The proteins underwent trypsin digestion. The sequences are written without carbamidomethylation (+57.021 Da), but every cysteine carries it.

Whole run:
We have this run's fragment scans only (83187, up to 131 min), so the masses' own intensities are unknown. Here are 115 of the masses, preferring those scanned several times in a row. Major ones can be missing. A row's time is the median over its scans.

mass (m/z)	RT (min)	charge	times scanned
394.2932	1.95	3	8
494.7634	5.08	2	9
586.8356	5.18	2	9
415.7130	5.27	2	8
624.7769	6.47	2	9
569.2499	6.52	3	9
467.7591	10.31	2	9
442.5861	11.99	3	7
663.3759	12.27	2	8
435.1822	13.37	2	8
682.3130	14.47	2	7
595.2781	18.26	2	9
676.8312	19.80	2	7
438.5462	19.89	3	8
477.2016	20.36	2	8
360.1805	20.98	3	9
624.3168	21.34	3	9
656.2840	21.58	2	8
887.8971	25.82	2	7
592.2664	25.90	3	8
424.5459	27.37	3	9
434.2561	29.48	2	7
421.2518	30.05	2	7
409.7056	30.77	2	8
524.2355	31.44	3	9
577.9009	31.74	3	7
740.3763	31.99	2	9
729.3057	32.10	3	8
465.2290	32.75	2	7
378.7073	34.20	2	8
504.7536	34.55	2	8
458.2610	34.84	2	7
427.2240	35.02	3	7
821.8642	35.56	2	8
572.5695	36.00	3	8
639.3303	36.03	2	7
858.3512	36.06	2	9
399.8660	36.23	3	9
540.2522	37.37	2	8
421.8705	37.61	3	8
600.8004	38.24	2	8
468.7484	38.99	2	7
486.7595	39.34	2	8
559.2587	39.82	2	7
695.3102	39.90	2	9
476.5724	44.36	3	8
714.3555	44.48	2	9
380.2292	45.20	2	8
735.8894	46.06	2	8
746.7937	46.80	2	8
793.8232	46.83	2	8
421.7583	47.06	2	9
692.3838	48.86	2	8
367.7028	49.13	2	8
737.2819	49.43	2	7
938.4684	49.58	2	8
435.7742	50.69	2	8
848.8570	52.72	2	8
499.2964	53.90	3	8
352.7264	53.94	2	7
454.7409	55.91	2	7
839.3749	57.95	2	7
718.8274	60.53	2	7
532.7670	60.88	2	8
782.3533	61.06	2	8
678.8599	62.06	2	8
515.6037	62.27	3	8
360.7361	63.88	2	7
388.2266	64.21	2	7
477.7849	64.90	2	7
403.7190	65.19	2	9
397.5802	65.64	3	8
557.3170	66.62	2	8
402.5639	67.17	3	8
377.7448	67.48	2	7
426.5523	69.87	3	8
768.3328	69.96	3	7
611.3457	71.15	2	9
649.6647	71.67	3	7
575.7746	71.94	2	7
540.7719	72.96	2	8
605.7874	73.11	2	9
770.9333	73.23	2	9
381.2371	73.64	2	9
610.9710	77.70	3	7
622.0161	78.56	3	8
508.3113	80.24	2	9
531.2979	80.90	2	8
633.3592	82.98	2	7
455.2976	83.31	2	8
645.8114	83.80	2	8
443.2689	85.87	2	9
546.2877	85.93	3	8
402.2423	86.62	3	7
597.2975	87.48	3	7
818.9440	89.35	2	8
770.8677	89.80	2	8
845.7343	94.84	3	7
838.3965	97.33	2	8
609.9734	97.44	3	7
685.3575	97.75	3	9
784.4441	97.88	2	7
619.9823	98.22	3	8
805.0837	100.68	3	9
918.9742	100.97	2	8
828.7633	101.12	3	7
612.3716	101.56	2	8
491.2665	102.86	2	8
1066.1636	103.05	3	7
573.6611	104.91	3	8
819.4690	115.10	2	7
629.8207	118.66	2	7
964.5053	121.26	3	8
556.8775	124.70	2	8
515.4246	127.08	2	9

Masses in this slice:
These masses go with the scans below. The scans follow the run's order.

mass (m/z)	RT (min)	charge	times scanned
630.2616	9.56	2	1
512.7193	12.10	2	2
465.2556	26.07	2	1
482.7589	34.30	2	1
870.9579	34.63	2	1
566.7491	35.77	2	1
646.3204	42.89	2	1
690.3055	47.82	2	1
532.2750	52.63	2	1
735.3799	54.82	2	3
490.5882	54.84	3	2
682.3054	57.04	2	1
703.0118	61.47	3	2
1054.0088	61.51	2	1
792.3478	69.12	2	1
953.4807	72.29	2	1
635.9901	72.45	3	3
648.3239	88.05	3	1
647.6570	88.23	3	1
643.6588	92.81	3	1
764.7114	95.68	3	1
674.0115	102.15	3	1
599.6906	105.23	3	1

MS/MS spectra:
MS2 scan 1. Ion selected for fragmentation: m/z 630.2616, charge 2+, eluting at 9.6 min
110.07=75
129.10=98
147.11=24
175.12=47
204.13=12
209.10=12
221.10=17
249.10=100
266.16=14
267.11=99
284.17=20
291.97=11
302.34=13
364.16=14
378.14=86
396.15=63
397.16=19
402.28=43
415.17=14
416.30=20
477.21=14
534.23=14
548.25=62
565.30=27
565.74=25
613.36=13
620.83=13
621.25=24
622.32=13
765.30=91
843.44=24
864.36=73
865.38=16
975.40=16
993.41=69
Suggested sequence: EHEVGCPSCGK 0.99
Ion assignments:
110.07=75 "imm. H"
129.10=98 "y1-H2O"
147.11=24 "y1"
175.12=47 "?"
204.13=12 "y2"
209.10=12 "?"
221.10=17 "?"
249.10=100 "b2-H2O"
266.16=14 "?"
267.11=99 "b2"
284.17=20 "?"
291.97=11 "?"
302.34=13 "?"
364.16=14 "y3"
378.14=86 "b3-H2O"
396.15=63 "b3"
397.16=19 "?"
402.28=43 "?"
415.17=14 "?"
416.30=20 "?"
477.21=14 "b4-H2O"
534.23=14 "b5-H2O"
548.25=62 "y5"
565.30=27 "?"
565.74=25 "y10^2"
613.36=13 "?"
620.83=13 "?"
621.25=24 "precursor-H2O^2"
622.32=13 "?"
765.30=91 "y7"
843.44=24 "?"
864.36=73 "y8"
865.38=16 "?"
975.40=16 "y9-H2O"
993.41=69 "y9"

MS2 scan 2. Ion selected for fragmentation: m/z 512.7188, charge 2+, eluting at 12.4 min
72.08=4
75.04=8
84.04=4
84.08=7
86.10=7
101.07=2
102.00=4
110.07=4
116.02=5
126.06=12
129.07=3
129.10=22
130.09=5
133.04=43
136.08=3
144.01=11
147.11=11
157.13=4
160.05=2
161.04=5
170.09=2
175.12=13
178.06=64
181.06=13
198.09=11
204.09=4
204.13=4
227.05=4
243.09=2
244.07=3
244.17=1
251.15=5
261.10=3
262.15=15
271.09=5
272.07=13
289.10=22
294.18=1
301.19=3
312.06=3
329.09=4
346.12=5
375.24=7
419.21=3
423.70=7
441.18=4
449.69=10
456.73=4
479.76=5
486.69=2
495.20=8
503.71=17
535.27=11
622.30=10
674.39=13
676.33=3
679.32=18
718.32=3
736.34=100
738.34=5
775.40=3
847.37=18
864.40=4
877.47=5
Suggested sequence: CQGGSCLSR 0.99
Ion assignments:
72.08=4 "?"
75.04=8 "?"
84.04=4 "imm. Q-NH3"
84.08=7 "?"
86.10=7 "imm. L/I"
101.07=2 "imm. Q"
102.00=4 "?"
110.07=4 "?"
116.02=5 "?"
126.06=12 "?"
129.07=3 "?"
129.10=22 "?"
130.09=5 "?"
133.04=43 "a1"
136.08=3 "?"
144.01=11 "?"
147.11=11 "?"
157.13=4 "?"
160.05=2 "?"
161.04=5 "?"
170.09=2 "?"
175.12=13 "y1"
178.06=64 "?"
181.06=13 "?"
198.09=11 "?"
204.09=4 "?"
204.13=4 "?"
227.05=4 "?"
243.09=2 "?"
244.07=3 "?"
244.17=1 "?"
251.15=5 "?"
261.10=3 "a2"
262.15=15 "y2"
271.09=5 "b2-H2O"
272.07=13 "b2-NH3"
289.10=22 "b2"
294.18=1 "?"
301.19=3 "?"
312.06=3 "?"
329.09=4 "b3-NH3"
346.12=5 "b3"
375.24=7 "y3"
419.21=3 "?"
423.70=7 "y8-H2O^2"
441.18=4 "?"
449.69=10 "?"
456.73=4 "?"
479.76=5 "?"
486.69=2 "?"
495.20=8 "?"
503.71=17 "precursor-H2O^2"
535.27=11 "y4"
622.30=10 "y5"
674.39=13 "?"
676.33=3 "?"
679.32=18 "y6"
718.32=3 "?"
736.34=100 "y7"
738.34=5 "?"
775.40=3 "?"
847.37=18 "y8-NH3"
864.40=4 "y8"
877.47=5 "?"

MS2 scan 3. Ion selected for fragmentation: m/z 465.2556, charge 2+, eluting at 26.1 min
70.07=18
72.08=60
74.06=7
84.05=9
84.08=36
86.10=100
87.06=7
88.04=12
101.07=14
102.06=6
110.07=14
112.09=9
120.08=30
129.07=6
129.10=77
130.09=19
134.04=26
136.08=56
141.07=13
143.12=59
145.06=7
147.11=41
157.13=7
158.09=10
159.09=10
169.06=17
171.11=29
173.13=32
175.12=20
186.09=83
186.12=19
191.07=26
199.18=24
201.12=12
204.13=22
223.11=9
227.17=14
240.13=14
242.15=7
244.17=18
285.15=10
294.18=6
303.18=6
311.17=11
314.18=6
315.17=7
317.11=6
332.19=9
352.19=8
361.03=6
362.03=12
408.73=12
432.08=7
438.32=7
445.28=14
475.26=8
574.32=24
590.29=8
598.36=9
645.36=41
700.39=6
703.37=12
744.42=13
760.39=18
Suggested sequence: ANVAELQGK 0.99
Ion assignments:
70.07=18 "?"
72.08=60 "imm. V"
74.06=7 "?"
84.05=9 "imm. E-H2O"
84.08=36 "imm. K-NH3"
86.10=100 "imm. L/I"
87.06=7 "imm. N"
88.04=12 "?"
101.07=14 "imm. Q"
102.06=6 "imm. E"
110.07=14 "?"
112.09=9 "?"
120.08=30 "?"
129.07=6 "?"
129.10=77 "y1-H2O"
130.09=19 "y1-NH3"
134.04=26 "?"
136.08=56 "?"
141.07=13 "?"
143.12=59 "?"
145.06=7 "?"
147.11=41 "y1"
157.13=7 "?"
158.09=10 "a2"
159.09=10 "?"
169.06=17 "b2-NH3"
171.11=29 "?"
173.13=32 "?"
175.12=20 "?"
186.09=83 "b2"
186.12=19 "y2-H2O"
191.07=26 "?"
199.18=24 "?"
201.12=12 "?"
204.13=22 "y2"
223.11=9 "?"
227.17=14 "?"
240.13=14 "?"
242.15=7 "?"
244.17=18 "?"
285.15=10 "b3"
294.18=6 "?"
303.18=6 "?"
311.17=11 "?"
314.18=6 "y6-H2O^2"
315.17=7 "y3-NH3"
317.11=6 "?"
332.19=9 "y3"
352.19=8 "?"
361.03=6 "?"
362.03=12 "?"
408.73=12 "?"
432.08=7 "?"
438.32=7 "?"
445.28=14 "y4"
475.26=8 "?"
574.32=24 "y5"
590.29=8 "?"
598.36=9 "?"
645.36=41 "y6"
700.39=6 "?"
703.37=12 "?"
744.42=13 "y7"
760.39=18 "?"

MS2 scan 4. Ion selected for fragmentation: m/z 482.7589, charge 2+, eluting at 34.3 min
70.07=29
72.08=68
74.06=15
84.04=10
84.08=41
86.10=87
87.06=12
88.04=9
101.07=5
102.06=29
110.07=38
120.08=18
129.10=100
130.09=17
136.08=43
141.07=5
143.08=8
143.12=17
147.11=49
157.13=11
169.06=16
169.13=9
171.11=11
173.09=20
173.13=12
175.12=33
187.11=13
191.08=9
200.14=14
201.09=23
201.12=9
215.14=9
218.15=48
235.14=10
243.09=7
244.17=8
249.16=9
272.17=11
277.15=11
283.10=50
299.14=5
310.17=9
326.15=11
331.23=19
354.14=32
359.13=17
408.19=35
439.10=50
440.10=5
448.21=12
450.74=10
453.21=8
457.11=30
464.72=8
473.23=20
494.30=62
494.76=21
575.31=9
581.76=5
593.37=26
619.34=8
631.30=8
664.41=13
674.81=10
Suggested sequence: EGNAVYLAK 0.99
Ion assignments:
70.07=29 "?"
72.08=68 "imm. V"
74.06=15 "?"
84.04=10 "imm. E-H2O"
84.08=41 "imm. K-NH3"
86.10=87 "imm. L/I"
87.06=12 "imm. N"
88.04=9 "?"
101.07=5 "?"
102.06=29 "a1"
110.07=38 "?"
120.08=18 "?"
129.10=100 "y1-H2O"
130.09=17 "y1-NH3"
136.08=43 "imm. Y"
141.07=5 "?"
143.08=8 "?"
143.12=17 "internal-AV-CO"
147.11=49 "y1"
157.13=11 "?"
169.06=16 "b2-H2O"
169.13=9 "?"
171.11=11 "internal-AV"
173.09=20 "?"
173.13=12 "?"
175.12=33 "?"
187.11=13 "?"
191.08=9 "?"
200.14=14 "y2-H2O"
201.09=23 "?"
201.12=9 "y2-NH3"
215.14=9 "?"
218.15=48 "y2"
235.14=10 "?"
243.09=7 "?"
244.17=8 "?"
249.16=9 "internal-YL-CO"
272.17=11 "?"
277.15=11 "internal-YL"
283.10=50 "b3-H2O"
299.14=5 "?"
310.17=9 "?"
326.15=11 "?"
331.23=19 "y3"
354.14=32 "b4-H2O"
359.13=17 "?"
408.19=35 "?"
439.10=50 "?"
440.10=5 "?"
448.21=12 "?"
450.74=10 "?"
453.21=8 "b5-H2O"
457.11=30 "?"
464.72=8 "?"
473.23=20 "?"
494.30=62 "y4"
494.76=21 "?"
575.31=9 "?"
581.76=5 "?"
593.37=26 "y5"
619.34=8 "?"
631.30=8 "?"
664.41=13 "y6"
674.81=10 "?"

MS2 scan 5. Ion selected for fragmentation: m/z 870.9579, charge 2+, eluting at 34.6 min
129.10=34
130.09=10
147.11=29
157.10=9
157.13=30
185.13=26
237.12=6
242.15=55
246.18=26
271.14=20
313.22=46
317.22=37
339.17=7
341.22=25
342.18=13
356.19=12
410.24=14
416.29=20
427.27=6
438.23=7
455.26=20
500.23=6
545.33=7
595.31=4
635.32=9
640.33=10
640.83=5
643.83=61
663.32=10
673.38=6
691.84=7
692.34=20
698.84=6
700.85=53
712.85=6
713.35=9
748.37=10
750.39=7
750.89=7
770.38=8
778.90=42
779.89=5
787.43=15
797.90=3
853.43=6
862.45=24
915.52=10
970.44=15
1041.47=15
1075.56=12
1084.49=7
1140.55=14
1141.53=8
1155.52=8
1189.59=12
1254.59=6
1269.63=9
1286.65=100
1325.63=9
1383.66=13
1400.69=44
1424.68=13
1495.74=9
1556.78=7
Suggested sequence: AIGVNPNCKNQEVAVK 0.99
Ion assignments:
129.10=34 "y1-H2O"
130.09=10 "y1-NH3"
147.11=29 "y1"
157.10=9 "internal-GV"
157.13=30 "a2"
185.13=26 "b2"
237.12=6 "?"
242.15=55 "b3"
246.18=26 "y2"
271.14=20 "internal-GVN"
313.22=46 "a4"
317.22=37 "y3"
339.17=7 "?"
341.22=25 "b4"
342.18=13 "?"
356.19=12 "?"
410.24=14 "?"
416.29=20 "y4"
427.27=6 "a5"
438.23=7 "b5-NH3"
455.26=20 "b5"
500.23=6 "internal-PNCK"
545.33=7 "y5"
595.31=4 "?"
635.32=9 "y11-NH3^2"
640.33=10 "?"
640.83=5 "?"
643.83=61 "y11^2"
663.32=10 "b12^2"
673.38=6 "y6"
691.84=7 "y12-H2O^2"
692.34=20 "y12-NH3^2"
698.84=6 "?"
700.85=53 "y12^2"
712.85=6 "b13^2"
713.35=9 "b13^2+i"
748.37=10 "b14^2"
750.39=7 "y13^2"
750.89=7 "y13^2+i"
770.38=8 "y14-NH3^2"
778.90=42 "y14^2"
779.89=5 "?"
787.43=15 "y7"
797.90=3 "b15^2"
853.43=6 "?"
862.45=24 "precursor-NH3^2"
915.52=10 "y8"
970.44=15 "?"
1041.47=15 "?"
1075.56=12 "y9"
1084.49=7 "?"
1140.55=14 "?"
1141.53=8 "?"
1155.52=8 "?"
1189.59=12 "y10"
1254.59=6 "?"
1269.63=9 "y11-NH3"
1286.65=100 "y11"
1325.63=9 "b12"
1383.66=13 "y12-NH3"
1400.69=44 "y12"
1424.68=13 "b13"
1495.74=9 "b14"
1556.78=7 "y14"

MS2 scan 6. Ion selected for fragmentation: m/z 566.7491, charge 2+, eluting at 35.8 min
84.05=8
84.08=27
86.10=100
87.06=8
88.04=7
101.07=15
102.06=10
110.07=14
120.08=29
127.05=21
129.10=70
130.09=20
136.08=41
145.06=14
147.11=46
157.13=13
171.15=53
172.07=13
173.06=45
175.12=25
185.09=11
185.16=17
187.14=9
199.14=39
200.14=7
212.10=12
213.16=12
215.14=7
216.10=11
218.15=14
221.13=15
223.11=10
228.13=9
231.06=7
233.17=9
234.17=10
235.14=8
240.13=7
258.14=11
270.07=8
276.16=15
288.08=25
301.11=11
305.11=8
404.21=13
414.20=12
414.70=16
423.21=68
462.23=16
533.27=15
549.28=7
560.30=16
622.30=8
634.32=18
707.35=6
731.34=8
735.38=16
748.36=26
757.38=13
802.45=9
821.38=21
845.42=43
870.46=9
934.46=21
Suggested sequence: GDDPNTAWEK 0.99
Ion assignments:
84.05=8 "imm. E-H2O"
84.08=27 "imm. K-NH3"
86.10=100 "?"
87.06=8 "imm. N"
88.04=7 "imm. D"
101.07=15 "?"
102.06=10 "imm. E"
110.07=14 "?"
120.08=29 "?"
127.05=21 "?"
129.10=70 "y1-H2O"
130.09=20 "y1-NH3"
136.08=41 "?"
145.06=14 "a2"
147.11=46 "y1"
157.13=13 "?"
171.15=53 "?"
172.07=13 "?"
173.06=45 "b2"
175.12=25 "?"
185.09=11 "?"
185.16=17 "?"
187.14=9 "?"
199.14=39 "?"
200.14=7 "?"
212.10=12 "?"
213.16=12 "?"
215.14=7 "?"
216.10=11 "?"
218.15=14 "?"
221.13=15 "?"
223.11=10 "?"
228.13=9 "?"
231.06=7 "?"
233.17=9 "?"
234.17=10 "?"
235.14=8 "?"
240.13=7 "?"
258.14=11 "y2-H2O"
270.07=8 "b3-H2O"
276.16=15 "y2"
288.08=25 "b3"
301.11=11 "?"
305.11=8 "?"
404.21=13 "?"
414.20=12 "y7-H2O^2"
414.70=16 "y7-NH3^2"
423.21=68 "y7^2"
462.23=16 "y3"
533.27=15 "y4"
549.28=7 "?"
560.30=16 "?"
622.30=8 "?"
634.32=18 "y5"
707.35=6 "?"
731.34=8 "y6-NH3"
735.38=16 "?"
748.36=26 "y6"
757.38=13 "?"
802.45=9 "?"
821.38=21 "?"
845.42=43 "y7"
870.46=9 "?"
934.46=21 "?"

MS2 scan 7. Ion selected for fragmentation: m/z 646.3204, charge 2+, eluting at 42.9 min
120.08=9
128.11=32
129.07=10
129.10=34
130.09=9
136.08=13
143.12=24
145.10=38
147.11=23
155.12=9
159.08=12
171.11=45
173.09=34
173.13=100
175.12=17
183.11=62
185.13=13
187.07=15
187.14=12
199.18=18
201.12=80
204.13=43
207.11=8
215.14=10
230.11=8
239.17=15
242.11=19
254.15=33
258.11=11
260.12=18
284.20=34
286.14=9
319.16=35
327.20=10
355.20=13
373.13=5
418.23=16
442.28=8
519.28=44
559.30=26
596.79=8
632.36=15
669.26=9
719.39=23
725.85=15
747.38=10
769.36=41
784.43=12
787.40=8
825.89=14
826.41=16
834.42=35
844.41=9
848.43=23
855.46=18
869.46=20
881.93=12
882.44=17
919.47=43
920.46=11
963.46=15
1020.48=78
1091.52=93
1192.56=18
Suggested sequence: VTAGEDSITVDGK 0.99
Ion assignments:
120.08=9 "?"
128.11=32 "?"
129.07=10 "internal-AG"
129.10=34 "y1-H2O"
130.09=9 "y1-NH3"
136.08=13 "?"
143.12=24 "?"
145.10=38 "internal-TA-CO"
147.11=23 "y1"
155.12=9 "?"
159.08=12 "internal-GE-CO"
171.11=45 "?"
173.09=34 "internal-TA"
173.13=100 "a2"
175.12=17 "?"
183.11=62 "b2-H2O"
185.13=13 "?"
187.07=15 "internal-GE"
187.14=12 "internal-IT-CO"
199.18=18 "?"
201.12=80 "b2"
204.13=43 "y2"
207.11=8 "?"
215.14=10 "internal-IT"
230.11=8 "internal-TAG"
239.17=15 "?"
242.11=19 "?"
254.15=33 "b3-H2O"
258.11=11 "internal-AGE"
260.12=18 "?"
284.20=34 "?"
286.14=9 "?"
319.16=35 "y3"
327.20=10 "?"
355.20=13 "?"
373.13=5 "internal-AGED"
418.23=16 "y4"
442.28=8 "?"
519.28=44 "y5"
559.30=26 "?"
596.79=8 "y12^2"
632.36=15 "y6"
669.26=9 "?"
719.39=23 "y7"
725.85=15 "?"
747.38=10 "?"
769.36=41 "?"
784.43=12 "?"
787.40=8 "?"
825.89=14 "?"
826.41=16 "?"
834.42=35 "y8"
844.41=9 "?"
848.43=23 "?"
855.46=18 "?"
869.46=20 "?"
881.93=12 "?"
882.44=17 "?"
919.47=43 "?"
920.46=11 "?"
963.46=15 "y9"
1020.48=78 "y10"
1091.52=93 "y11"
1192.56=18 "?"

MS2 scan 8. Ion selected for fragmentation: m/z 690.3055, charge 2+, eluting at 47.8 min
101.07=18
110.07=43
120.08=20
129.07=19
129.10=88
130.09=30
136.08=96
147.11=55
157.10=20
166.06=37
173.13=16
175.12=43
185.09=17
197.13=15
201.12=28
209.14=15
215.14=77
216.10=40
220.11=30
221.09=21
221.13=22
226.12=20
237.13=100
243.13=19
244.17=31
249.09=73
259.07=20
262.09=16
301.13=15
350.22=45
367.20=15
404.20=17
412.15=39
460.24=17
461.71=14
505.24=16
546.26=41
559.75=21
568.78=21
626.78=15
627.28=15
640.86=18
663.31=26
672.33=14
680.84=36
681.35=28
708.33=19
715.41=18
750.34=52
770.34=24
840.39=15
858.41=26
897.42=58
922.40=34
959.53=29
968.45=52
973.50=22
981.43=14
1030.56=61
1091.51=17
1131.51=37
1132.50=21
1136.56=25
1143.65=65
Suggested sequence: M(ox)TYAFSSATCPK 0.99
Ion assignments:
101.07=18 "?"
110.07=43 "?"
120.08=20 "imm. F"
129.07=19 "?"
129.10=88 "y1-H2O"
130.09=30 "y1-NH3"
136.08=96 "imm. Y"
147.11=55 "y1"
157.10=20 "?"
166.06=37 "?"
173.13=16 "?"
175.12=43 "?"
185.09=17 "b2-CH4SO"
197.13=15 "?"
201.12=28 "?"
209.14=15 "?"
215.14=77 "?"
216.10=40 "?"
220.11=30 "?"
221.09=21 "a2"
221.13=22 "?"
226.12=20 "?"
237.13=100 "?"
243.13=19 "?"
244.17=31 "y2"
249.09=73 "b2"
259.07=20 "?"
262.09=16 "?"
301.13=15 "?"
350.22=45 "?"
367.20=15 "?"
404.20=17 "y3"
412.15=39 "b3"
460.24=17 "?"
461.71=14 "?"
505.24=16 "?"
546.26=41 "?"
559.75=21 "?"
568.78=21 "?"
626.78=15 "?"
627.28=15 "?"
640.86=18 "?"
663.31=26 "y6"
672.33=14 "?"
680.84=36 "?"
681.35=28 "?"
708.33=19 "?"
715.41=18 "?"
750.34=52 "y7"
770.34=24 "?"
840.39=15 "?"
858.41=26 "?"
897.42=58 "y8"
922.40=34 "?"
959.53=29 "?"
968.45=52 "y9"
973.50=22 "?"
981.43=14 "?"
1030.56=61 "?"
1091.51=17 "?"
1131.51=37 "y10"
1132.50=21 "?"
1136.56=25 "?"
1143.65=65 "?"

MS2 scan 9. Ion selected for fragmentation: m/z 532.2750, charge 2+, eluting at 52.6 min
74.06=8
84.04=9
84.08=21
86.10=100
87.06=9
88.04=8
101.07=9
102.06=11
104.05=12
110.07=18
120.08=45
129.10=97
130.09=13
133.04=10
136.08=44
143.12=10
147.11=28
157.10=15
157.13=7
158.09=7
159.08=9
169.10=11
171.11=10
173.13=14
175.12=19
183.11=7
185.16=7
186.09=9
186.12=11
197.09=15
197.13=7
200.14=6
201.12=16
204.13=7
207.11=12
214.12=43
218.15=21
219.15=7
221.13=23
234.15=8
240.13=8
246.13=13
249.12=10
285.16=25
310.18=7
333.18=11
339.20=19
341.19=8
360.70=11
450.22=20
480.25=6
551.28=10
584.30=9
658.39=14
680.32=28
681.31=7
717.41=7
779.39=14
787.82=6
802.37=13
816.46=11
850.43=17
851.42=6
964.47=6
Suggested sequence: VNAVEAFDAK 0.99
Ion assignments:
74.06=8 "?"
84.04=9 "imm. E-H2O"
84.08=21 "imm. K-NH3"
86.10=100 "?"
87.06=9 "imm. N"
88.04=8 "imm. D"
101.07=9 "?"
102.06=11 "imm. E"
104.05=12 "?"
110.07=18 "?"
120.08=45 "imm. F"
129.10=97 "y1-H2O"
130.09=13 "y1-NH3"
133.04=10 "?"
136.08=44 "?"
143.12=10 "?"
147.11=28 "y1"
157.10=15 "?"
157.13=7 "?"
158.09=7 "?"
159.08=9 "?"
169.10=11 "?"
171.11=10 "?"
173.13=14 "?"
175.12=19 "?"
183.11=7 "?"
185.16=7 "?"
186.09=9 "?"
186.12=11 "a2"
197.09=15 "b2-NH3"
197.13=7 "?"
200.14=6 "y2-H2O"
201.12=16 "y2-NH3"
204.13=7 "?"
207.11=12 "?"
214.12=43 "b2"
218.15=21 "y2"
219.15=7 "?"
221.13=23 "?"
234.15=8 "?"
240.13=8 "?"
246.13=13 "?"
249.12=10 "?"
285.16=25 "b3"
310.18=7 "?"
333.18=11 "y3"
339.20=19 "?"
341.19=8 "?"
360.70=11 "?"
450.22=20 "?"
480.25=6 "y4"
551.28=10 "y5"
584.30=9 "?"
658.39=14 "?"
680.32=28 "?"
681.31=7 "?"
717.41=7 "?"
779.39=14 "y7"
787.82=6 "?"
802.37=13 "?"
816.46=11 "?"
850.43=17 "y8"
851.42=6 "?"
964.47=6 "y9"

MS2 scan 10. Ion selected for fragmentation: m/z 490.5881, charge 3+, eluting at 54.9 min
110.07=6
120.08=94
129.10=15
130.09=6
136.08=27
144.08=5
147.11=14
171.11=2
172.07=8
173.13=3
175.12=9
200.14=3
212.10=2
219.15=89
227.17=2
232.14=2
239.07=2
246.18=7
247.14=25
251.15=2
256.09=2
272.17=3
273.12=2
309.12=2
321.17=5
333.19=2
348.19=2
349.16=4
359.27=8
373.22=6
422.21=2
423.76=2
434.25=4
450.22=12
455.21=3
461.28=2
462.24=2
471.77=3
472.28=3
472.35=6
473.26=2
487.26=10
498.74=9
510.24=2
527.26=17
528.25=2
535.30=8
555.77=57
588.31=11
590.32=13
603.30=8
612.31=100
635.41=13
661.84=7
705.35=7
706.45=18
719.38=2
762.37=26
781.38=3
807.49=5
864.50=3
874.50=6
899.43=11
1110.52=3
Suggested sequence: FVIGGPHGDSGLTGR 0.99
Ion assignments:
110.07=6 "imm. H"
120.08=94 "imm. F"
129.10=15 "?"
130.09=6 "?"
136.08=27 "?"
144.08=5 "?"
147.11=14 "?"
171.11=2 "internal-IG"
172.07=8 "?"
173.13=3 "?"
175.12=9 "y1"
200.14=3 "?"
212.10=2 "internal-GGP"
219.15=89 "a2"
227.17=2 "?"
232.14=2 "y2"
239.07=2 "?"
246.18=7 "?"
247.14=25 "b2"
251.15=2 "?"
256.09=2 "?"
272.17=3 "?"
273.12=2 "?"
309.12=2 "?"
321.17=5 "?"
333.19=2 "y3"
348.19=2 "?"
349.16=4 "internal-GGPH"
359.27=8 "?"
373.22=6 "?"
422.21=2 "?"
423.76=2 "?"
434.25=4 "?"
450.22=12 "y9^2"
455.21=3 "?"
461.28=2 "?"
462.24=2 "?"
471.77=3 "?"
472.28=3 "?"
472.35=6 "?"
473.26=2 "?"
487.26=10 "?"
498.74=9 "y10^2"
510.24=2 "?"
527.26=17 "y11^2"
528.25=2 "?"
535.30=8 "?"
555.77=57 "y12^2"
588.31=11 "?"
590.32=13 "y6"
603.30=8 "y13-H2O^2"
612.31=100 "y13^2"
635.41=13 "?"
661.84=7 "y14^2"
705.35=7 "y7"
706.45=18 "?"
719.38=2 "?"
762.37=26 "y8"
781.38=3 "?"
807.49=5 "?"
864.50=3 "?"
874.50=6 "?"
899.43=11 "y9"
1110.52=3 "y12"

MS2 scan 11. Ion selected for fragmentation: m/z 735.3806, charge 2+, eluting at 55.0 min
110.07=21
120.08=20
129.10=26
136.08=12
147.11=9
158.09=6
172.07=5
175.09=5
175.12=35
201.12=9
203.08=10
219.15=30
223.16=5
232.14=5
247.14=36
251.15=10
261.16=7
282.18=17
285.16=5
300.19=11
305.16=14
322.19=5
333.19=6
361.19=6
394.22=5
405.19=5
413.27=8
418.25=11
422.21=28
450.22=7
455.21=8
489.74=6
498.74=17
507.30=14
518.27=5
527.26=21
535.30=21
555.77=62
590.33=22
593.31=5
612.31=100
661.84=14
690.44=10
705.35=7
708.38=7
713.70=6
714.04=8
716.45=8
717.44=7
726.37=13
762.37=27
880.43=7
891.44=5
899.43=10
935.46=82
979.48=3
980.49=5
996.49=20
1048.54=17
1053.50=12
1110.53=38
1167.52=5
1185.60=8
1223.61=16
Same neutral mass as scan 10, in a different charge state and at about the same time. Recurring here: scan 10's y9, y9^2, y10^2, y11^2, y12, y12^2, y13^2 and y14^2.
Suggested sequence: FVIGGPHGDSGLTGR 0.99
Ion assignments:
110.07=21 "imm. H"
120.08=20 "imm. F"
129.10=26 "?"
136.08=12 "?"
147.11=9 "?"
158.09=6 "y1-NH3"
172.07=5 "?"
175.09=5 "?"
175.12=35 "y1"
201.12=9 "?"
203.08=10 "?"
219.15=30 "a2"
223.16=5 "?"
232.14=5 "y2"
247.14=36 "b2"
251.15=10 "?"
261.16=7 "?"
282.18=17 "?"
285.16=5 "?"
300.19=11 "?"
305.16=14 "?"
322.19=5 "?"
333.19=6 "y3"
361.19=6 "?"
394.22=5 "?"
405.19=5 "?"
413.27=8 "?"
418.25=11 "?"
422.21=28 "?"
450.22=7 "y9^2"
455.21=8 "?"
489.74=6 "y10-H2O^2"
498.74=17 "y10^2"
507.30=14 "?"
518.27=5 "?"
527.26=21 "y11^2"
535.30=21 "?"
555.77=62 "y12^2"
590.33=22 "y6"
593.31=5 "?"
612.31=100 "y13^2"
661.84=14 "y14^2"
690.44=10 "?"
705.35=7 "y7"
708.38=7 "b7"
713.70=6 "?"
714.04=8 "?"
716.45=8 "?"
717.44=7 "?"
726.37=13 "precursor-H2O^2"
762.37=27 "y8"
880.43=7 "b9"
891.44=5 "?"
899.43=10 "y9"
935.46=82 "?"
979.48=3 "?"
980.49=5 "?"
996.49=20 "y10"
1048.54=17 "?"
1053.50=12 "y11"
1110.53=38 "y12"
1167.52=5 "?"
1185.60=8 "?"
1223.61=16 "y13"

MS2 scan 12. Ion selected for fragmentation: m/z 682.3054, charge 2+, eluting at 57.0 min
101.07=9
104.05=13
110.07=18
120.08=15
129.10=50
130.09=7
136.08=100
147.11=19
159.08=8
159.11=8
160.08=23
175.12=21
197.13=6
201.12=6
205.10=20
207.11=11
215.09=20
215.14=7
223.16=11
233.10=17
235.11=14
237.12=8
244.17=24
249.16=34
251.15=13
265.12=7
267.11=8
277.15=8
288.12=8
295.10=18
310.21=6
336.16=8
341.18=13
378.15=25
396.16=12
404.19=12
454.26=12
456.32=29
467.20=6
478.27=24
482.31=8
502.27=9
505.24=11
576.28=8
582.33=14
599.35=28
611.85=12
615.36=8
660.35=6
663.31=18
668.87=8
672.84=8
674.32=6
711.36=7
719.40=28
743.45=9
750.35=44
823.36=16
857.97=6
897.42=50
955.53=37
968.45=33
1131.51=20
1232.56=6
Against scan 8, the neutral mass is about 16.00 Da lighter. The peaks in common include that scan's y1, y2, y3, y6, y7, y8, y9 and y10. Shifted by that mass: scan 8's b2 to 233.10, b3 to 396.16.
Suggested sequence: MTYAFSSATCPK 0.99
Ion assignments:
101.07=9 "?"
104.05=13 "imm. M"
110.07=18 "?"
120.08=15 "imm. F"
129.10=50 "y1-H2O"
130.09=7 "y1-NH3"
136.08=100 "imm. Y"
147.11=19 "y1"
159.08=8 "internal-SA"
159.11=8 "?"
160.08=23 "?"
175.12=21 "?"
197.13=6 "?"
201.12=6 "?"
205.10=20 "a2"
207.11=11 "internal-YA-CO"
215.09=20 "b2-H2O"
215.14=7 "?"
223.16=11 "?"
233.10=17 "b2"
235.11=14 "internal-YA"
237.12=8 "internal-TY-CO"
244.17=24 "y2"
249.16=34 "?"
251.15=13 "?"
265.12=7 "internal-TY"
267.11=8 "?"
277.15=8 "?"
288.12=8 "?"
295.10=18 "?"
310.21=6 "?"
336.16=8 "internal-TYA"
341.18=13 "?"
378.15=25 "b3-H2O"
396.16=12 "b3"
404.19=12 "y3"
454.26=12 "?"
456.32=29 "?"
467.20=6 "b4"
478.27=24 "?"
482.31=8 "?"
502.27=9 "?"
505.24=11 "y4"
576.28=8 "y5"
582.33=14 "?"
599.35=28 "?"
611.85=12 "?"
615.36=8 "?"
660.35=6 "?"
663.31=18 "y6"
668.87=8 "?"
672.84=8 "?"
674.32=6 "?"
711.36=7 "?"
719.40=28 "?"
743.45=9 "?"
750.35=44 "y7"
823.36=16 "?"
857.97=6 "?"
897.42=50 "y8"
955.53=37 "?"
968.45=33 "y9"
1131.51=20 "y10"
1232.56=6 "y11"

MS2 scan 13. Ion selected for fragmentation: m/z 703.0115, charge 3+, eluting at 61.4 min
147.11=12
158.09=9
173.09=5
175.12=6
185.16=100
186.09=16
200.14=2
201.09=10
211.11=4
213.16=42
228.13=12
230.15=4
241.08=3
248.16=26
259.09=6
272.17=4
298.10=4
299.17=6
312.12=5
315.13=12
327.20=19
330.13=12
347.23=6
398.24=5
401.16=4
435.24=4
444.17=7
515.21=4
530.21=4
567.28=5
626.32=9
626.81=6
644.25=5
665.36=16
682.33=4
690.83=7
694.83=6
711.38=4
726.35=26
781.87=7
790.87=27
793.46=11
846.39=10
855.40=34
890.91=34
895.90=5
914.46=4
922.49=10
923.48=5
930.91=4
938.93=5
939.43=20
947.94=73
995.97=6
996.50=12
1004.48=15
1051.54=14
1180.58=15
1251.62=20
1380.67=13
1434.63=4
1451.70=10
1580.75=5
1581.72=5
Suggested sequence: VLNAEEAEAEEEKGNFVTK 0.99
Ion assignments:
147.11=12 "y1"
158.09=9 "internal-NA-CO"
173.09=5 "internal-AE-CO"
175.12=6 "?"
185.16=100 "a2"
186.09=16 "internal-NA"
200.14=2 "internal-LN-CO"
201.09=10 "internal-AE"
211.11=4 "?"
213.16=42 "b2"
228.13=12 "internal-LN"
230.15=4 "y2-H2O"
241.08=3 "internal-EE-H2O"
248.16=26 "y2"
259.09=6 "internal-EE"
272.17=4 "?"
298.10=4 "?"
299.17=6 "internal-LNA"
312.12=5 "internal-AEE-H2O"
315.13=12 "internal-NAE"
327.20=19 "b3"
330.13=12 "internal-AEE"
347.23=6 "y3"
398.24=5 "b4"
401.16=4 "internal-AEEA"
435.24=4 "?"
444.17=7 "internal-NAEE"
515.21=4 "?"
530.21=4 "?"
567.28=5 "?"
626.32=9 "?"
626.81=6 "?"
644.25=5 "?"
665.36=16 "y6"
682.33=4 "y12-NH3^2"
690.83=7 "y12^2"
694.83=6 "?"
711.38=4 "?"
726.35=26 "y13^2"
781.87=7 "y14-H2O^2"
790.87=27 "y14^2"
793.46=11 "y7"
846.39=10 "y15-H2O^2"
855.40=34 "y15^2"
890.91=34 "y16^2"
895.90=5 "?"
914.46=4 "?"
922.49=10 "y8"
923.48=5 "?"
930.91=4 "?"
938.93=5 "y17-H2O^2"
939.43=20 "y17-NH3^2"
947.94=73 "y17^2"
995.97=6 "?"
996.50=12 "?"
1004.48=15 "y18^2"
1051.54=14 "y9"
1180.58=15 "y10"
1251.62=20 "y11"
1380.67=13 "y12"
1434.63=4 "?"
1451.70=10 "y13"
1580.75=5 "y14"
1581.72=5 "?"

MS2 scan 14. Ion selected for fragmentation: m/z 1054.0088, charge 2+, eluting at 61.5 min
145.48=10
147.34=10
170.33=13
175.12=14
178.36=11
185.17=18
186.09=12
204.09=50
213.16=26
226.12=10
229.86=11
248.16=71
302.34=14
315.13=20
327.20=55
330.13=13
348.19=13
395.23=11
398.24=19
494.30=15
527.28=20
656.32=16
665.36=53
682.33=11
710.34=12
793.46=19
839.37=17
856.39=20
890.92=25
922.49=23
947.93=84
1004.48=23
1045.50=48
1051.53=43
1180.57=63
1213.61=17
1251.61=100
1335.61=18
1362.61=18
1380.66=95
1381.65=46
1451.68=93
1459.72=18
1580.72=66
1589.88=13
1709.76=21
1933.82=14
The same neutral mass as scan 13, in a different charge state and at about the same time. The peaks in common include that scan's y10, y11, y12, y13, y14, y16^2, y17^2 and y18^2.
Suggested sequence: VLNAEEAEAEEEKGNFVTK 0.99
Ion assignments:
145.48=10 "?"
147.34=10 "?"
170.33=13 "?"
175.12=14 "?"
178.36=11 "?"
185.17=18 "a2"
186.09=12 "internal-NA"
204.09=50 "?"
213.16=26 "b2"
226.12=10 "?"
229.86=11 "?"
248.16=71 "y2"
302.34=14 "?"
315.13=20 "internal-NAE"
327.20=55 "b3"
330.13=13 "internal-AEE"
348.19=13 "internal-FVT"
395.23=11 "?"
398.24=19 "b4"
494.30=15 "y4"
527.28=20 "b5"
656.32=16 "b6"
665.36=53 "y6"
682.33=11 "y12-NH3^2"
710.34=12 "b7-NH3"
793.46=19 "y7"
839.37=17 "b8-NH3"
856.39=20 "b8"
890.92=25 "y16^2"
922.49=23 "y8"
947.93=84 "y17^2"
1004.48=23 "y18^2"
1045.50=48 "precursor-NH3^2"
1051.53=43 "y9"
1180.57=63 "y10"
1213.61=17 "?"
1251.61=100 "y11"
1335.61=18 "?"
1362.61=18 "?"
1380.66=95 "y12"
1381.65=46 "?"
1451.68=93 "y13"
1459.72=18 "?"
1580.72=66 "y14"
1589.88=13 "?"
1709.76=21 "y15"
1933.82=14 "?"

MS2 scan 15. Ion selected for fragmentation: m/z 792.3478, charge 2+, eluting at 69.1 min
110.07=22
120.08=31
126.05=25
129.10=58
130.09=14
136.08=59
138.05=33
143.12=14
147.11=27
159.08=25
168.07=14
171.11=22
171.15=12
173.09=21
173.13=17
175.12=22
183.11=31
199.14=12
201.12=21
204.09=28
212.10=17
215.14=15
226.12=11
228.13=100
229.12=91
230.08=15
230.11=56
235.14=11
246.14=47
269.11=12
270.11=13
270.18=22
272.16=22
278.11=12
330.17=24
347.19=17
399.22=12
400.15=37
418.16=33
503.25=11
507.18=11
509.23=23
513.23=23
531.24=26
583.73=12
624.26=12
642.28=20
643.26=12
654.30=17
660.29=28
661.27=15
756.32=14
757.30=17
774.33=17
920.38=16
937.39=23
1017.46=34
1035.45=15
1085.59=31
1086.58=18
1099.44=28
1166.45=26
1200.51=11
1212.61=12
Suggested sequence: TGSGDIENYNDATQV 0.99
Ion assignments:
110.07=22 "?"
120.08=31 "?"
126.05=25 "?"
129.10=58 "?"
130.09=14 "?"
136.08=59 "imm. Y"
138.05=33 "?"
143.12=14 "?"
147.11=27 "?"
159.08=25 "b2"
168.07=14 "?"
171.11=22 "?"
171.15=12 "?"
173.09=21 "?"
173.13=17 "?"
175.12=22 "?"
183.11=31 "?"
199.14=12 "?"
201.12=21 "?"
204.09=28 "?"
212.10=17 "?"
215.14=15 "?"
226.12=11 "?"
228.13=100 "y2-H2O"
229.12=91 "y2-NH3"
230.08=15 "?"
230.11=56 "?"
235.14=11 "?"
246.14=47 "y2"
269.11=12 "?"
270.11=13 "?"
270.18=22 "?"
272.16=22 "?"
278.11=12 "?"
330.17=24 "y3-NH3"
347.19=17 "y3"
399.22=12 "?"
400.15=37 "b5-H2O"
418.16=33 "b5"
503.25=11 "a6"
507.18=11 "internal-NYND"
509.23=23 "?"
513.23=23 "b6-H2O"
531.24=26 "b6"
583.73=12 "?"
624.26=12 "?"
642.28=20 "b7-H2O"
643.26=12 "?"
654.30=17 "?"
660.29=28 "b7"
661.27=15 "?"
756.32=14 "b8-H2O"
757.30=17 "b8-NH3"
774.33=17 "b8"
920.38=16 "?"
937.39=23 "b9"
1017.46=34 "?"
1035.45=15 "y9-H2O"
1085.59=31 "?"
1086.58=18 "?"
1099.44=28 "?"
1166.45=26 "b11"
1200.51=11 "?"
1212.61=12 "?"

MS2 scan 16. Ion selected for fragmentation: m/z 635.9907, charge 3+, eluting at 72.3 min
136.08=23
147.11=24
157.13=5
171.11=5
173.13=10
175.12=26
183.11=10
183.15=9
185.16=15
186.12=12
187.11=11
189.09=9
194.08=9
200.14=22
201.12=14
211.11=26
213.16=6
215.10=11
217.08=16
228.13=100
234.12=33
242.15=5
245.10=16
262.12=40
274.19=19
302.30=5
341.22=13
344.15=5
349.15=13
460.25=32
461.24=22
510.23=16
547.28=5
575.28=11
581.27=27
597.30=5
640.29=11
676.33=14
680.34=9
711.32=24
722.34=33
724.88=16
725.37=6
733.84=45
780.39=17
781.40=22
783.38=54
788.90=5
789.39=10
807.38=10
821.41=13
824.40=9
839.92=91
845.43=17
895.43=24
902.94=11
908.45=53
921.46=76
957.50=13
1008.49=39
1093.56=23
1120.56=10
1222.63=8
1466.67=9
Suggested sequence: TDIQTNLYSHSIGDTIK 0.90
Ion assignments:
136.08=23 "imm. Y"
147.11=24 "y1"
157.13=5 "?"
171.11=5 "?"
173.13=10 "?"
175.12=26 "?"
183.11=10 "?"
183.15=9 "?"
185.16=15 "?"
186.12=12 "?"
187.11=11 "?"
189.09=9 "a2"
194.08=9 "?"
200.14=22 "?"
201.12=14 "?"
211.11=26 "?"
213.16=6 "?"
215.10=11 "?"
217.08=16 "b2"
228.13=100 "?"
234.12=33 "?"
242.15=5 "?"
245.10=16 "?"
262.12=40 "?"
274.19=19 "?"
302.30=5 "?"
341.22=13 "?"
344.15=5 "?"
349.15=13 "?"
460.25=32 "?"
461.24=22 "?"
510.23=16 "?"
547.28=5 "?"
575.28=11 "?"
581.27=27 "?"
597.30=5 "?"
640.29=11 "?"
676.33=14 "?"
680.34=9 "?"
711.32=24 "?"
722.34=33 "?"
724.88=16 "y13^2"
725.37=6 "?"
733.84=45 "?"
780.39=17 "y14-NH3^2"
781.40=22 "?"
783.38=54 "?"
788.90=5 "y14^2"
789.39=10 "y14^2+i"
807.38=10 "?"
821.41=13 "?"
824.40=9 "?"
839.92=91 "?"
845.43=17 "y15^2"
895.43=24 "?"
902.94=11 "y16^2"
908.45=53 "?"
921.46=76 "?"
957.50=13 "y9"
1008.49=39 "?"
1093.56=23 "?"
1120.56=10 "y10"
1222.63=8 "?"
1466.67=9 "?"

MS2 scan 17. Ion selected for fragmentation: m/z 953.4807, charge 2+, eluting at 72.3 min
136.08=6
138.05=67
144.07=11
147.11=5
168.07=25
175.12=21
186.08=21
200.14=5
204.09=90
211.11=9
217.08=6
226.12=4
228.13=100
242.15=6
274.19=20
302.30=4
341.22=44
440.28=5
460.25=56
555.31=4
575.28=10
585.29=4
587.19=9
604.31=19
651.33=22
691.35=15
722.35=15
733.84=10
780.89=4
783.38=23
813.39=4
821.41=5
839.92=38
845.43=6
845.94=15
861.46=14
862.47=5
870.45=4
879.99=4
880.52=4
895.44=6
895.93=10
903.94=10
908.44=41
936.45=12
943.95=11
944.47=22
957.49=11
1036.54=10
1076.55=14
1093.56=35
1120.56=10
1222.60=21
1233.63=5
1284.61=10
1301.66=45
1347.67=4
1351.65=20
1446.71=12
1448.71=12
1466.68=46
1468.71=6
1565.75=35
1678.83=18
Same neutral mass as scan 16, at another charge and at about the same time. Shared peaks include scan 16's b2, y1, y9, y10 and y15^2.
Suggested sequence: TDIQTNLYSHSIGDTIK 0.90
Ion assignments:
136.08=6 "imm. Y"
138.05=67 "?"
144.07=11 "?"
147.11=5 "y1"
168.07=25 "?"
175.12=21 "?"
186.08=21 "?"
200.14=5 "?"
204.09=90 "?"
211.11=9 "?"
217.08=6 "b2"
226.12=4 "?"
228.13=100 "?"
242.15=6 "?"
274.19=20 "?"
302.30=4 "?"
341.22=44 "?"
440.28=5 "?"
460.25=56 "?"
555.31=4 "?"
575.28=10 "?"
585.29=4 "?"
587.19=9 "?"
604.31=19 "?"
651.33=22 "?"
691.35=15 "?"
722.35=15 "?"
733.84=10 "?"
780.89=4 "?"
783.38=23 "?"
813.39=4 "?"
821.41=5 "?"
839.92=38 "?"
845.43=6 "y15^2"
845.94=15 "?"
861.46=14 "?"
862.47=5 "?"
870.45=4 "y8"
879.99=4 "?"
880.52=4 "?"
895.44=6 "?"
895.93=10 "?"
903.94=10 "?"
908.44=41 "?"
936.45=12 "?"
943.95=11 "?"
944.47=22 "precursor-H2O^2"
957.49=11 "y9"
1036.54=10 "?"
1076.55=14 "?"
1093.56=35 "?"
1120.56=10 "y10"
1222.60=21 "?"
1233.63=5 "y11"
1284.61=10 "?"
1301.66=45 "?"
1347.67=4 "y12"
1351.65=20 "?"
1446.71=12 "?"
1448.71=12 "y13"
1466.68=46 "?"
1468.71=6 "?"
1565.75=35 "?"
1678.83=18 "?"

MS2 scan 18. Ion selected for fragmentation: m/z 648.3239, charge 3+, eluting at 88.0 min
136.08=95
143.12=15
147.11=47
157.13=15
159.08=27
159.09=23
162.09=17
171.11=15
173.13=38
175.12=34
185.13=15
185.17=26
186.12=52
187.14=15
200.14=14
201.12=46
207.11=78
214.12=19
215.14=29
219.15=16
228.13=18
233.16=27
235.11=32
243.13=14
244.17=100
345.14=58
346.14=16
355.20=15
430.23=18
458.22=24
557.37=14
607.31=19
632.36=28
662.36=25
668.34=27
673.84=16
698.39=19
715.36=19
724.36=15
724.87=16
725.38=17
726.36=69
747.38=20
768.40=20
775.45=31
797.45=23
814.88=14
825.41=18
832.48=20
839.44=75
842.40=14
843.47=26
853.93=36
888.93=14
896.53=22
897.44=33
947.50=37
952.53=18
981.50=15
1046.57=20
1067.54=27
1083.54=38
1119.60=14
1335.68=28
Suggested sequence: FSGNSISEYIKENVEPK picked at isotope +2 0.99
Ion assignments:
136.08=95 "imm. Y"
143.12=15 "?"
147.11=47 "y1"
157.13=15 "?"
159.08=27 "?"
159.09=23 "?"
162.09=17 "?"
171.11=15 "?"
173.13=38 "?"
175.12=34 "?"
185.13=15 "?"
185.17=26 "?"
186.12=52 "?"
187.14=15 "?"
200.14=14 "?"
201.12=46 "?"
207.11=78 "a2"
214.12=19 "?"
215.14=29 "?"
219.15=16 "?"
228.13=18 "?"
233.16=27 "?"
235.11=32 "b2"
243.13=14 "?"
244.17=100 "y2"
345.14=58 "?"
346.14=16 "internal-SGNS"
355.20=15 "y3-H2O"
430.23=18 "?"
458.22=24 "?"
557.37=14 "?"
607.31=19 "?"
632.36=28 "?"
662.36=25 "?"
668.34=27 "y11^2"
673.84=16 "?"
698.39=19 "?"
715.36=19 "y6"
724.36=15 "?"
724.87=16 "?"
725.38=17 "?"
726.36=69 "?"
747.38=20 "?"
768.40=20 "y13^2"
775.45=31 "?"
797.45=23 "?"
814.88=14 "?"
825.41=18 "y14^2"
832.48=20 "?"
839.44=75 "?"
842.40=14 "?"
843.47=26 "y7"
853.93=36 "y15^2"
888.93=14 "b16-H2O^2"
896.53=22 "?"
897.44=33 "y16^2"
947.50=37 "?"
952.53=18 "?"
981.50=15 "?"
1046.57=20 "?"
1067.54=27 "?"
1083.54=38 "?"
1119.60=14 "y9"
1335.68=28 "y11"

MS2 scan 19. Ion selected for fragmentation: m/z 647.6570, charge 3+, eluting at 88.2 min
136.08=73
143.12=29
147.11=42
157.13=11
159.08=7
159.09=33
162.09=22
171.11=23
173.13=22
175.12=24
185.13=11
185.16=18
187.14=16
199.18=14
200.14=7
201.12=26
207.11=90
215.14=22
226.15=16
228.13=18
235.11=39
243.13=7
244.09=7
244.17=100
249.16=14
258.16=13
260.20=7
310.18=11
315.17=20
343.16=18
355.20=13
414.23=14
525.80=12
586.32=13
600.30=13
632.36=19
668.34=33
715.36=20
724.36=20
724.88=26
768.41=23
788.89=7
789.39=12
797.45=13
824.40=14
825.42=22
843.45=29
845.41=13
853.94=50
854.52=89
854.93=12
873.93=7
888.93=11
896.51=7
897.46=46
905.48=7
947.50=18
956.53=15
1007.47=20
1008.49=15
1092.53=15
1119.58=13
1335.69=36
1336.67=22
Suggested sequence: FSGNSISEYIKENVEPK 0.99
Ion assignments:
136.08=73 "imm. Y"
143.12=29 "?"
147.11=42 "y1"
157.13=11 "?"
159.08=7 "?"
159.09=33 "?"
162.09=22 "?"
171.11=23 "?"
173.13=22 "internal-SI-CO"
175.12=24 "?"
185.13=11 "?"
185.16=18 "?"
187.14=16 "?"
199.18=14 "?"
200.14=7 "?"
201.12=26 "internal-SI"
207.11=90 "a2"
215.14=22 "?"
226.15=16 "y2-H2O"
228.13=18 "?"
235.11=39 "b2"
243.13=7 "?"
244.09=7 "internal-EN"
244.17=100 "y2"
249.16=14 "?"
258.16=13 "?"
260.20=7 "?"
310.18=11 "?"
315.17=20 "internal-NSI"
343.16=18 "internal-ENV"
355.20=13 "y3-H2O"
414.23=14 "?"
525.80=12 "?"
586.32=13 "y5"
600.30=13 "?"
632.36=19 "?"
668.34=33 "y11^2"
715.36=20 "y6"
724.36=20 "?"
724.88=26 "y12^2"
768.41=23 "y13^2"
788.89=7 "?"
789.39=12 "?"
797.45=13 "?"
824.40=14 "?"
825.42=22 "y14^2"
843.45=29 "y7"
845.41=13 "y15-NH3^2"
853.94=50 "y15^2"
854.52=89 "?"
854.93=12 "?"
873.93=7 "?"
888.93=11 "b16-H2O^2"
896.51=7 "?"
897.46=46 "y16^2"
905.48=7 "?"
947.50=18 "?"
956.53=15 "y8"
1007.47=20 "?"
1008.49=15 "?"
1092.53=15 "?"
1119.58=13 "y9"
1335.69=36 "y11"
1336.67=22 "?"

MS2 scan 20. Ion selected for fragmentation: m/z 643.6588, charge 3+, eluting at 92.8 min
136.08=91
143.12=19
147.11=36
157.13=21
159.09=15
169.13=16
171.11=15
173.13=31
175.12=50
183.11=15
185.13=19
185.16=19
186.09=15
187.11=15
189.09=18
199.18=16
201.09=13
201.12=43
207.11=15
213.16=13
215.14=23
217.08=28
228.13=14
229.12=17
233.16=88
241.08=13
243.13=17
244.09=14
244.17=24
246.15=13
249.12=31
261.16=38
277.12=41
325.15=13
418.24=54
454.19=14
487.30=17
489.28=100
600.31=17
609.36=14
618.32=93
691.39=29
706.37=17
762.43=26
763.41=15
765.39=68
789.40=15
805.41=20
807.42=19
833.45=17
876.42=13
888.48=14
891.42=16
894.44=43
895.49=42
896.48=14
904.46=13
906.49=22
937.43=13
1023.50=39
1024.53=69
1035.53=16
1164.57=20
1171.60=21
Suggested sequence: SEFKLTTVEEFEAATAR 0.99
Ion assignments:
136.08=91 "?"
143.12=19 "?"
147.11=36 "?"
157.13=21 "?"
159.09=15 "?"
169.13=16 "?"
171.11=15 "?"
173.13=31 "?"
175.12=50 "y1"
183.11=15 "?"
185.13=19 "?"
185.16=19 "?"
186.09=15 "?"
187.11=15 "?"
189.09=18 "a2"
199.18=16 "?"
201.09=13 "?"
201.12=43 "?"
207.11=15 "?"
213.16=13 "?"
215.14=23 "?"
217.08=28 "b2"
228.13=14 "?"
229.12=17 "?"
233.16=88 "?"
241.08=13 "?"
243.13=17 "?"
244.09=14 "?"
244.17=24 "?"
246.15=13 "y2"
249.12=31 "?"
261.16=38 "?"
277.12=41 "?"
325.15=13 "?"
418.24=54 "y4"
454.19=14 "?"
487.30=17 "?"
489.28=100 "y5"
600.31=17 "y6-H2O"
609.36=14 "?"
618.32=93 "y6"
691.39=29 "?"
706.37=17 "b6"
762.43=26 "?"
763.41=15 "?"
765.39=68 "y7"
789.40=15 "b7-H2O"
805.41=20 "?"
807.42=19 "b7"
833.45=17 "?"
876.42=13 "y8-H2O"
888.48=14 "b8-H2O"
891.42=16 "?"
894.44=43 "y8"
895.49=42 "?"
896.48=14 "?"
904.46=13 "?"
906.49=22 "b8"
937.43=13 "?"
1023.50=39 "?"
1024.53=69 "?"
1035.53=16 "b9"
1164.57=20 "b10"
1171.60=21 "?"

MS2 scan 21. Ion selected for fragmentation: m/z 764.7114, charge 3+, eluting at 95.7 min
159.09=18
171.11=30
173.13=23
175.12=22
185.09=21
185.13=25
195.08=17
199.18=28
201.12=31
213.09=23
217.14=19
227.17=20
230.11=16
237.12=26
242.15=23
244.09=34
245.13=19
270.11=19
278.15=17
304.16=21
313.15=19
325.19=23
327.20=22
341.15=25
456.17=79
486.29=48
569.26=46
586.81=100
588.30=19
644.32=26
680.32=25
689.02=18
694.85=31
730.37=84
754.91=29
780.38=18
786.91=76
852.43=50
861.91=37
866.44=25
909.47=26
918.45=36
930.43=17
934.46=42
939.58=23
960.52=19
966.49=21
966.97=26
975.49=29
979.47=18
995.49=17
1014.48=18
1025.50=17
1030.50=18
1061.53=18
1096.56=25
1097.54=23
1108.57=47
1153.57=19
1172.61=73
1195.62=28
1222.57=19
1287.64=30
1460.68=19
Suggested sequence: ETGADLMLATDPDADRVGIAMK picked at isotope +2 0.90
Ion assignments:
159.09=18 "?"
171.11=30 "?"
173.13=23 "?"
175.12=22 "?"
185.09=21 "?"
185.13=25 "?"
195.08=17 "?"
199.18=28 "?"
201.12=31 "?"
213.09=23 "b2-H2O"
217.14=19 "?"
227.17=20 "?"
230.11=16 "internal-TGA"
237.12=26 "?"
242.15=23 "internal-GIA"
244.09=34 "internal-GAD"
245.13=19 "?"
270.11=19 "b3-H2O"
278.15=17 "y2"
304.16=21 "?"
313.15=19 "?"
325.19=23 "?"
327.20=22 "?"
341.15=25 "b4-H2O"
456.17=79 "b5-H2O"
486.29=48 "?"
569.26=46 "b6-H2O"
586.81=100 "y11^2"
588.30=19 "?"
644.32=26 "y12^2"
680.32=25 "?"
689.02=18 "?"
694.85=31 "y13^2"
730.37=84 "y14^2"
754.91=29 "?"
780.38=18 "?"
786.91=76 "y15^2"
852.43=50 "y16^2"
861.91=37 "?"
866.44=25 "?"
909.47=26 "?"
918.45=36 "?"
930.43=17 "?"
934.46=42 "?"
939.58=23 "?"
960.52=19 "?"
966.49=21 "?"
966.97=26 "?"
975.49=29 "?"
979.47=18 "?"
995.49=17 "?"
1014.48=18 "?"
1025.50=17 "?"
1030.50=18 "?"
1061.53=18 "?"
1096.56=25 "?"
1097.54=23 "?"
1108.57=47 "?"
1153.57=19 "?"
1172.61=73 "y11"
1195.62=28 "?"
1222.57=19 "?"
1287.64=30 "y12"
1460.68=19 "?"

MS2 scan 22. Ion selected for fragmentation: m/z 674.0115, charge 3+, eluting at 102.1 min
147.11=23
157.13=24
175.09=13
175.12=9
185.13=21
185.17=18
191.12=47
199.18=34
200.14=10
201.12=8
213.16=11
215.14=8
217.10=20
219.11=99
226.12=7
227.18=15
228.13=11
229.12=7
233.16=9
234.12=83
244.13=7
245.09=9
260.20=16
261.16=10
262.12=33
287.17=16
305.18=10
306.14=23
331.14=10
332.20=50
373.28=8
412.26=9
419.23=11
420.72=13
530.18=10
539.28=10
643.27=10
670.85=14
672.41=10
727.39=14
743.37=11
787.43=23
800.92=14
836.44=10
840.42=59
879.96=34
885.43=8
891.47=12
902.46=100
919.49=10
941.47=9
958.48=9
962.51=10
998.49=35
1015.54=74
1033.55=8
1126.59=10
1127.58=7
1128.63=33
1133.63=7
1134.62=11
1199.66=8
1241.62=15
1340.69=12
Suggested sequence: NFSAFIVDKGTPGFSFGTK 0.99
Ion assignments:
147.11=23 "y1"
157.13=24 "?"
175.09=13 "?"
175.12=9 "?"
185.13=21 "?"
185.17=18 "?"
191.12=47 "?"
199.18=34 "?"
200.14=10 "?"
201.12=8 "?"
213.16=11 "?"
215.14=8 "?"
217.10=20 "?"
219.11=99 "?"
226.12=7 "?"
227.18=15 "?"
228.13=11 "?"
229.12=7 "?"
233.16=9 "?"
234.12=83 "a2"
244.13=7 "?"
245.09=9 "b2-NH3"
260.20=16 "?"
261.16=10 "?"
262.12=33 "b2"
287.17=16 "y3-H2O"
305.18=10 "y3"
306.14=23 "internal-FSA"
331.14=10 "b3-H2O"
332.20=50 "internal-AFI"
373.28=8 "?"
412.26=9 "?"
419.23=11 "internal-SAFI"
420.72=13 "y8^2"
530.18=10 "?"
539.28=10 "y5"
643.27=10 "?"
670.85=14 "y13^2"
672.41=10 "?"
727.39=14 "y14^2"
743.37=11 "y7"
787.43=23 "?"
800.92=14 "y15^2"
836.44=10 "y16^2"
840.42=59 "y8"
879.96=34 "y17^2"
885.43=8 "?"
891.47=12 "?"
902.46=100 "?"
919.49=10 "?"
941.47=9 "y9"
958.48=9 "?"
962.51=10 "?"
998.49=35 "y10"
1015.54=74 "?"
1033.55=8 "?"
1126.59=10 "y11"
1127.58=7 "?"
1128.63=33 "?"
1133.63=7 "?"
1134.62=11 "?"
1199.66=8 "?"
1241.62=15 "y12"
1340.69=12 "y13"

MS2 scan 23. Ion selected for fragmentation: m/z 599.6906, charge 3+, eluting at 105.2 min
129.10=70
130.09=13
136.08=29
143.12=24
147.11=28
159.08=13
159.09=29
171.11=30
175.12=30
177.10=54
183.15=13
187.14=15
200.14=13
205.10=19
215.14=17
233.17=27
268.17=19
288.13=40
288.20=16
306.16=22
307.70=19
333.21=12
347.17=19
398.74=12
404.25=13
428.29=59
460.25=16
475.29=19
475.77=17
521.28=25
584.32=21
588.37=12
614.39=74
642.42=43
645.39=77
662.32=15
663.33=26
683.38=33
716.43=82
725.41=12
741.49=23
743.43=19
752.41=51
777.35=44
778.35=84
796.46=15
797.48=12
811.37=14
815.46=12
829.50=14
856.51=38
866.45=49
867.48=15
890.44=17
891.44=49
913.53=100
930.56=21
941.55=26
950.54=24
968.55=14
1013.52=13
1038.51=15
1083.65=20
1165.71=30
Suggested sequence: NKQNVVLATIAGLSQLK 0.99
Ion assignments:
129.10=70 "y1-H2O"
130.09=13 "y1-NH3"
136.08=29 "?"
143.12=24 "?"
147.11=28 "y1"
159.08=13 "?"
159.09=29 "?"
171.11=30 "?"
175.12=30 "?"
177.10=54 "b3-H2O^2"
183.15=13 "?"
187.14=15 "?"
200.14=13 "?"
205.10=19 "?"
215.14=17 "?"
233.17=27 "?"
268.17=19 "?"
288.13=40 "?"
288.20=16 "?"
306.16=22 "?"
307.70=19 "?"
333.21=12 "?"
347.17=19 "?"
398.74=12 "b7^2"
404.25=13 "?"
428.29=59 "?"
460.25=16 "?"
475.29=19 "y4"
475.77=17 "b9-H2O^2"
521.28=25 "?"
584.32=21 "b5"
588.37=12 "y5"
614.39=74 "?"
642.42=43 "?"
645.39=77 "y6"
662.32=15 "?"
663.33=26 "?"
683.38=33 "b6"
716.43=82 "y7"
725.41=12 "?"
741.49=23 "?"
743.43=19 "?"
752.41=51 "?"
777.35=44 "?"
778.35=84 "?"
796.46=15 "b7"
797.48=12 "?"
811.37=14 "?"
815.46=12 "?"
829.50=14 "y8"
856.51=38 "?"
866.45=49 "?"
867.48=15 "?"
890.44=17 "?"
891.44=49 "?"
913.53=100 "y9-NH3"
930.56=21 "y9"
941.55=26 "?"
950.54=24 "b9-H2O"
968.55=14 "b9"
1013.52=13 "?"
1038.51=15 "?"
1083.65=20 "?"
1165.71=30 "?"

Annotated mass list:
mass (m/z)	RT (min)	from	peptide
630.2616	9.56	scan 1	EHEVGCPSCGK
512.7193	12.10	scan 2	CQGGSCLSR
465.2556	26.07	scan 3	ANVAELQGK
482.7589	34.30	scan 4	EGNAVYLAK
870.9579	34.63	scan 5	AIGVNPNCKNQEVAVK
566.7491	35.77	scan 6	GDDPNTAWEK
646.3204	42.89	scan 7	VTAGEDSITVDGK
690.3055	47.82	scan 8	M(ox)TYAFSSATCPK
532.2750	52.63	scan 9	VNAVEAFDAK
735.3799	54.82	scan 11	FVIGGPHGDSGLTGR
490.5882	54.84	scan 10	FVIGGPHGDSGLTGR
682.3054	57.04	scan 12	MTYAFSSATCPK
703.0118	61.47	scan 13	VLNAEEAEAEEEKGNFVTK
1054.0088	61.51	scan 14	VLNAEEAEAEEEKGNFVTK
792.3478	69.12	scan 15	TGSGDIENYNDATQV
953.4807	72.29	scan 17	TDIQTNLYSHSIGDTIK
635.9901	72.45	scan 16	TDIQTNLYSHSIGDTIK
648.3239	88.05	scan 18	FSGNSISEYIKENVEPK picked at isotope +2
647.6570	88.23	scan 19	FSGNSISEYIKENVEPK
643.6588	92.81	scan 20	SEFKLTTVEEFEAATAR
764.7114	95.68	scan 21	ETGADLMLATDPDADRVGIAMK picked at isotope +2
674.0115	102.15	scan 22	NFSAFIVDKGTPGFSFGTK
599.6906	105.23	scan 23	NKQNVVLATIAGLSQLK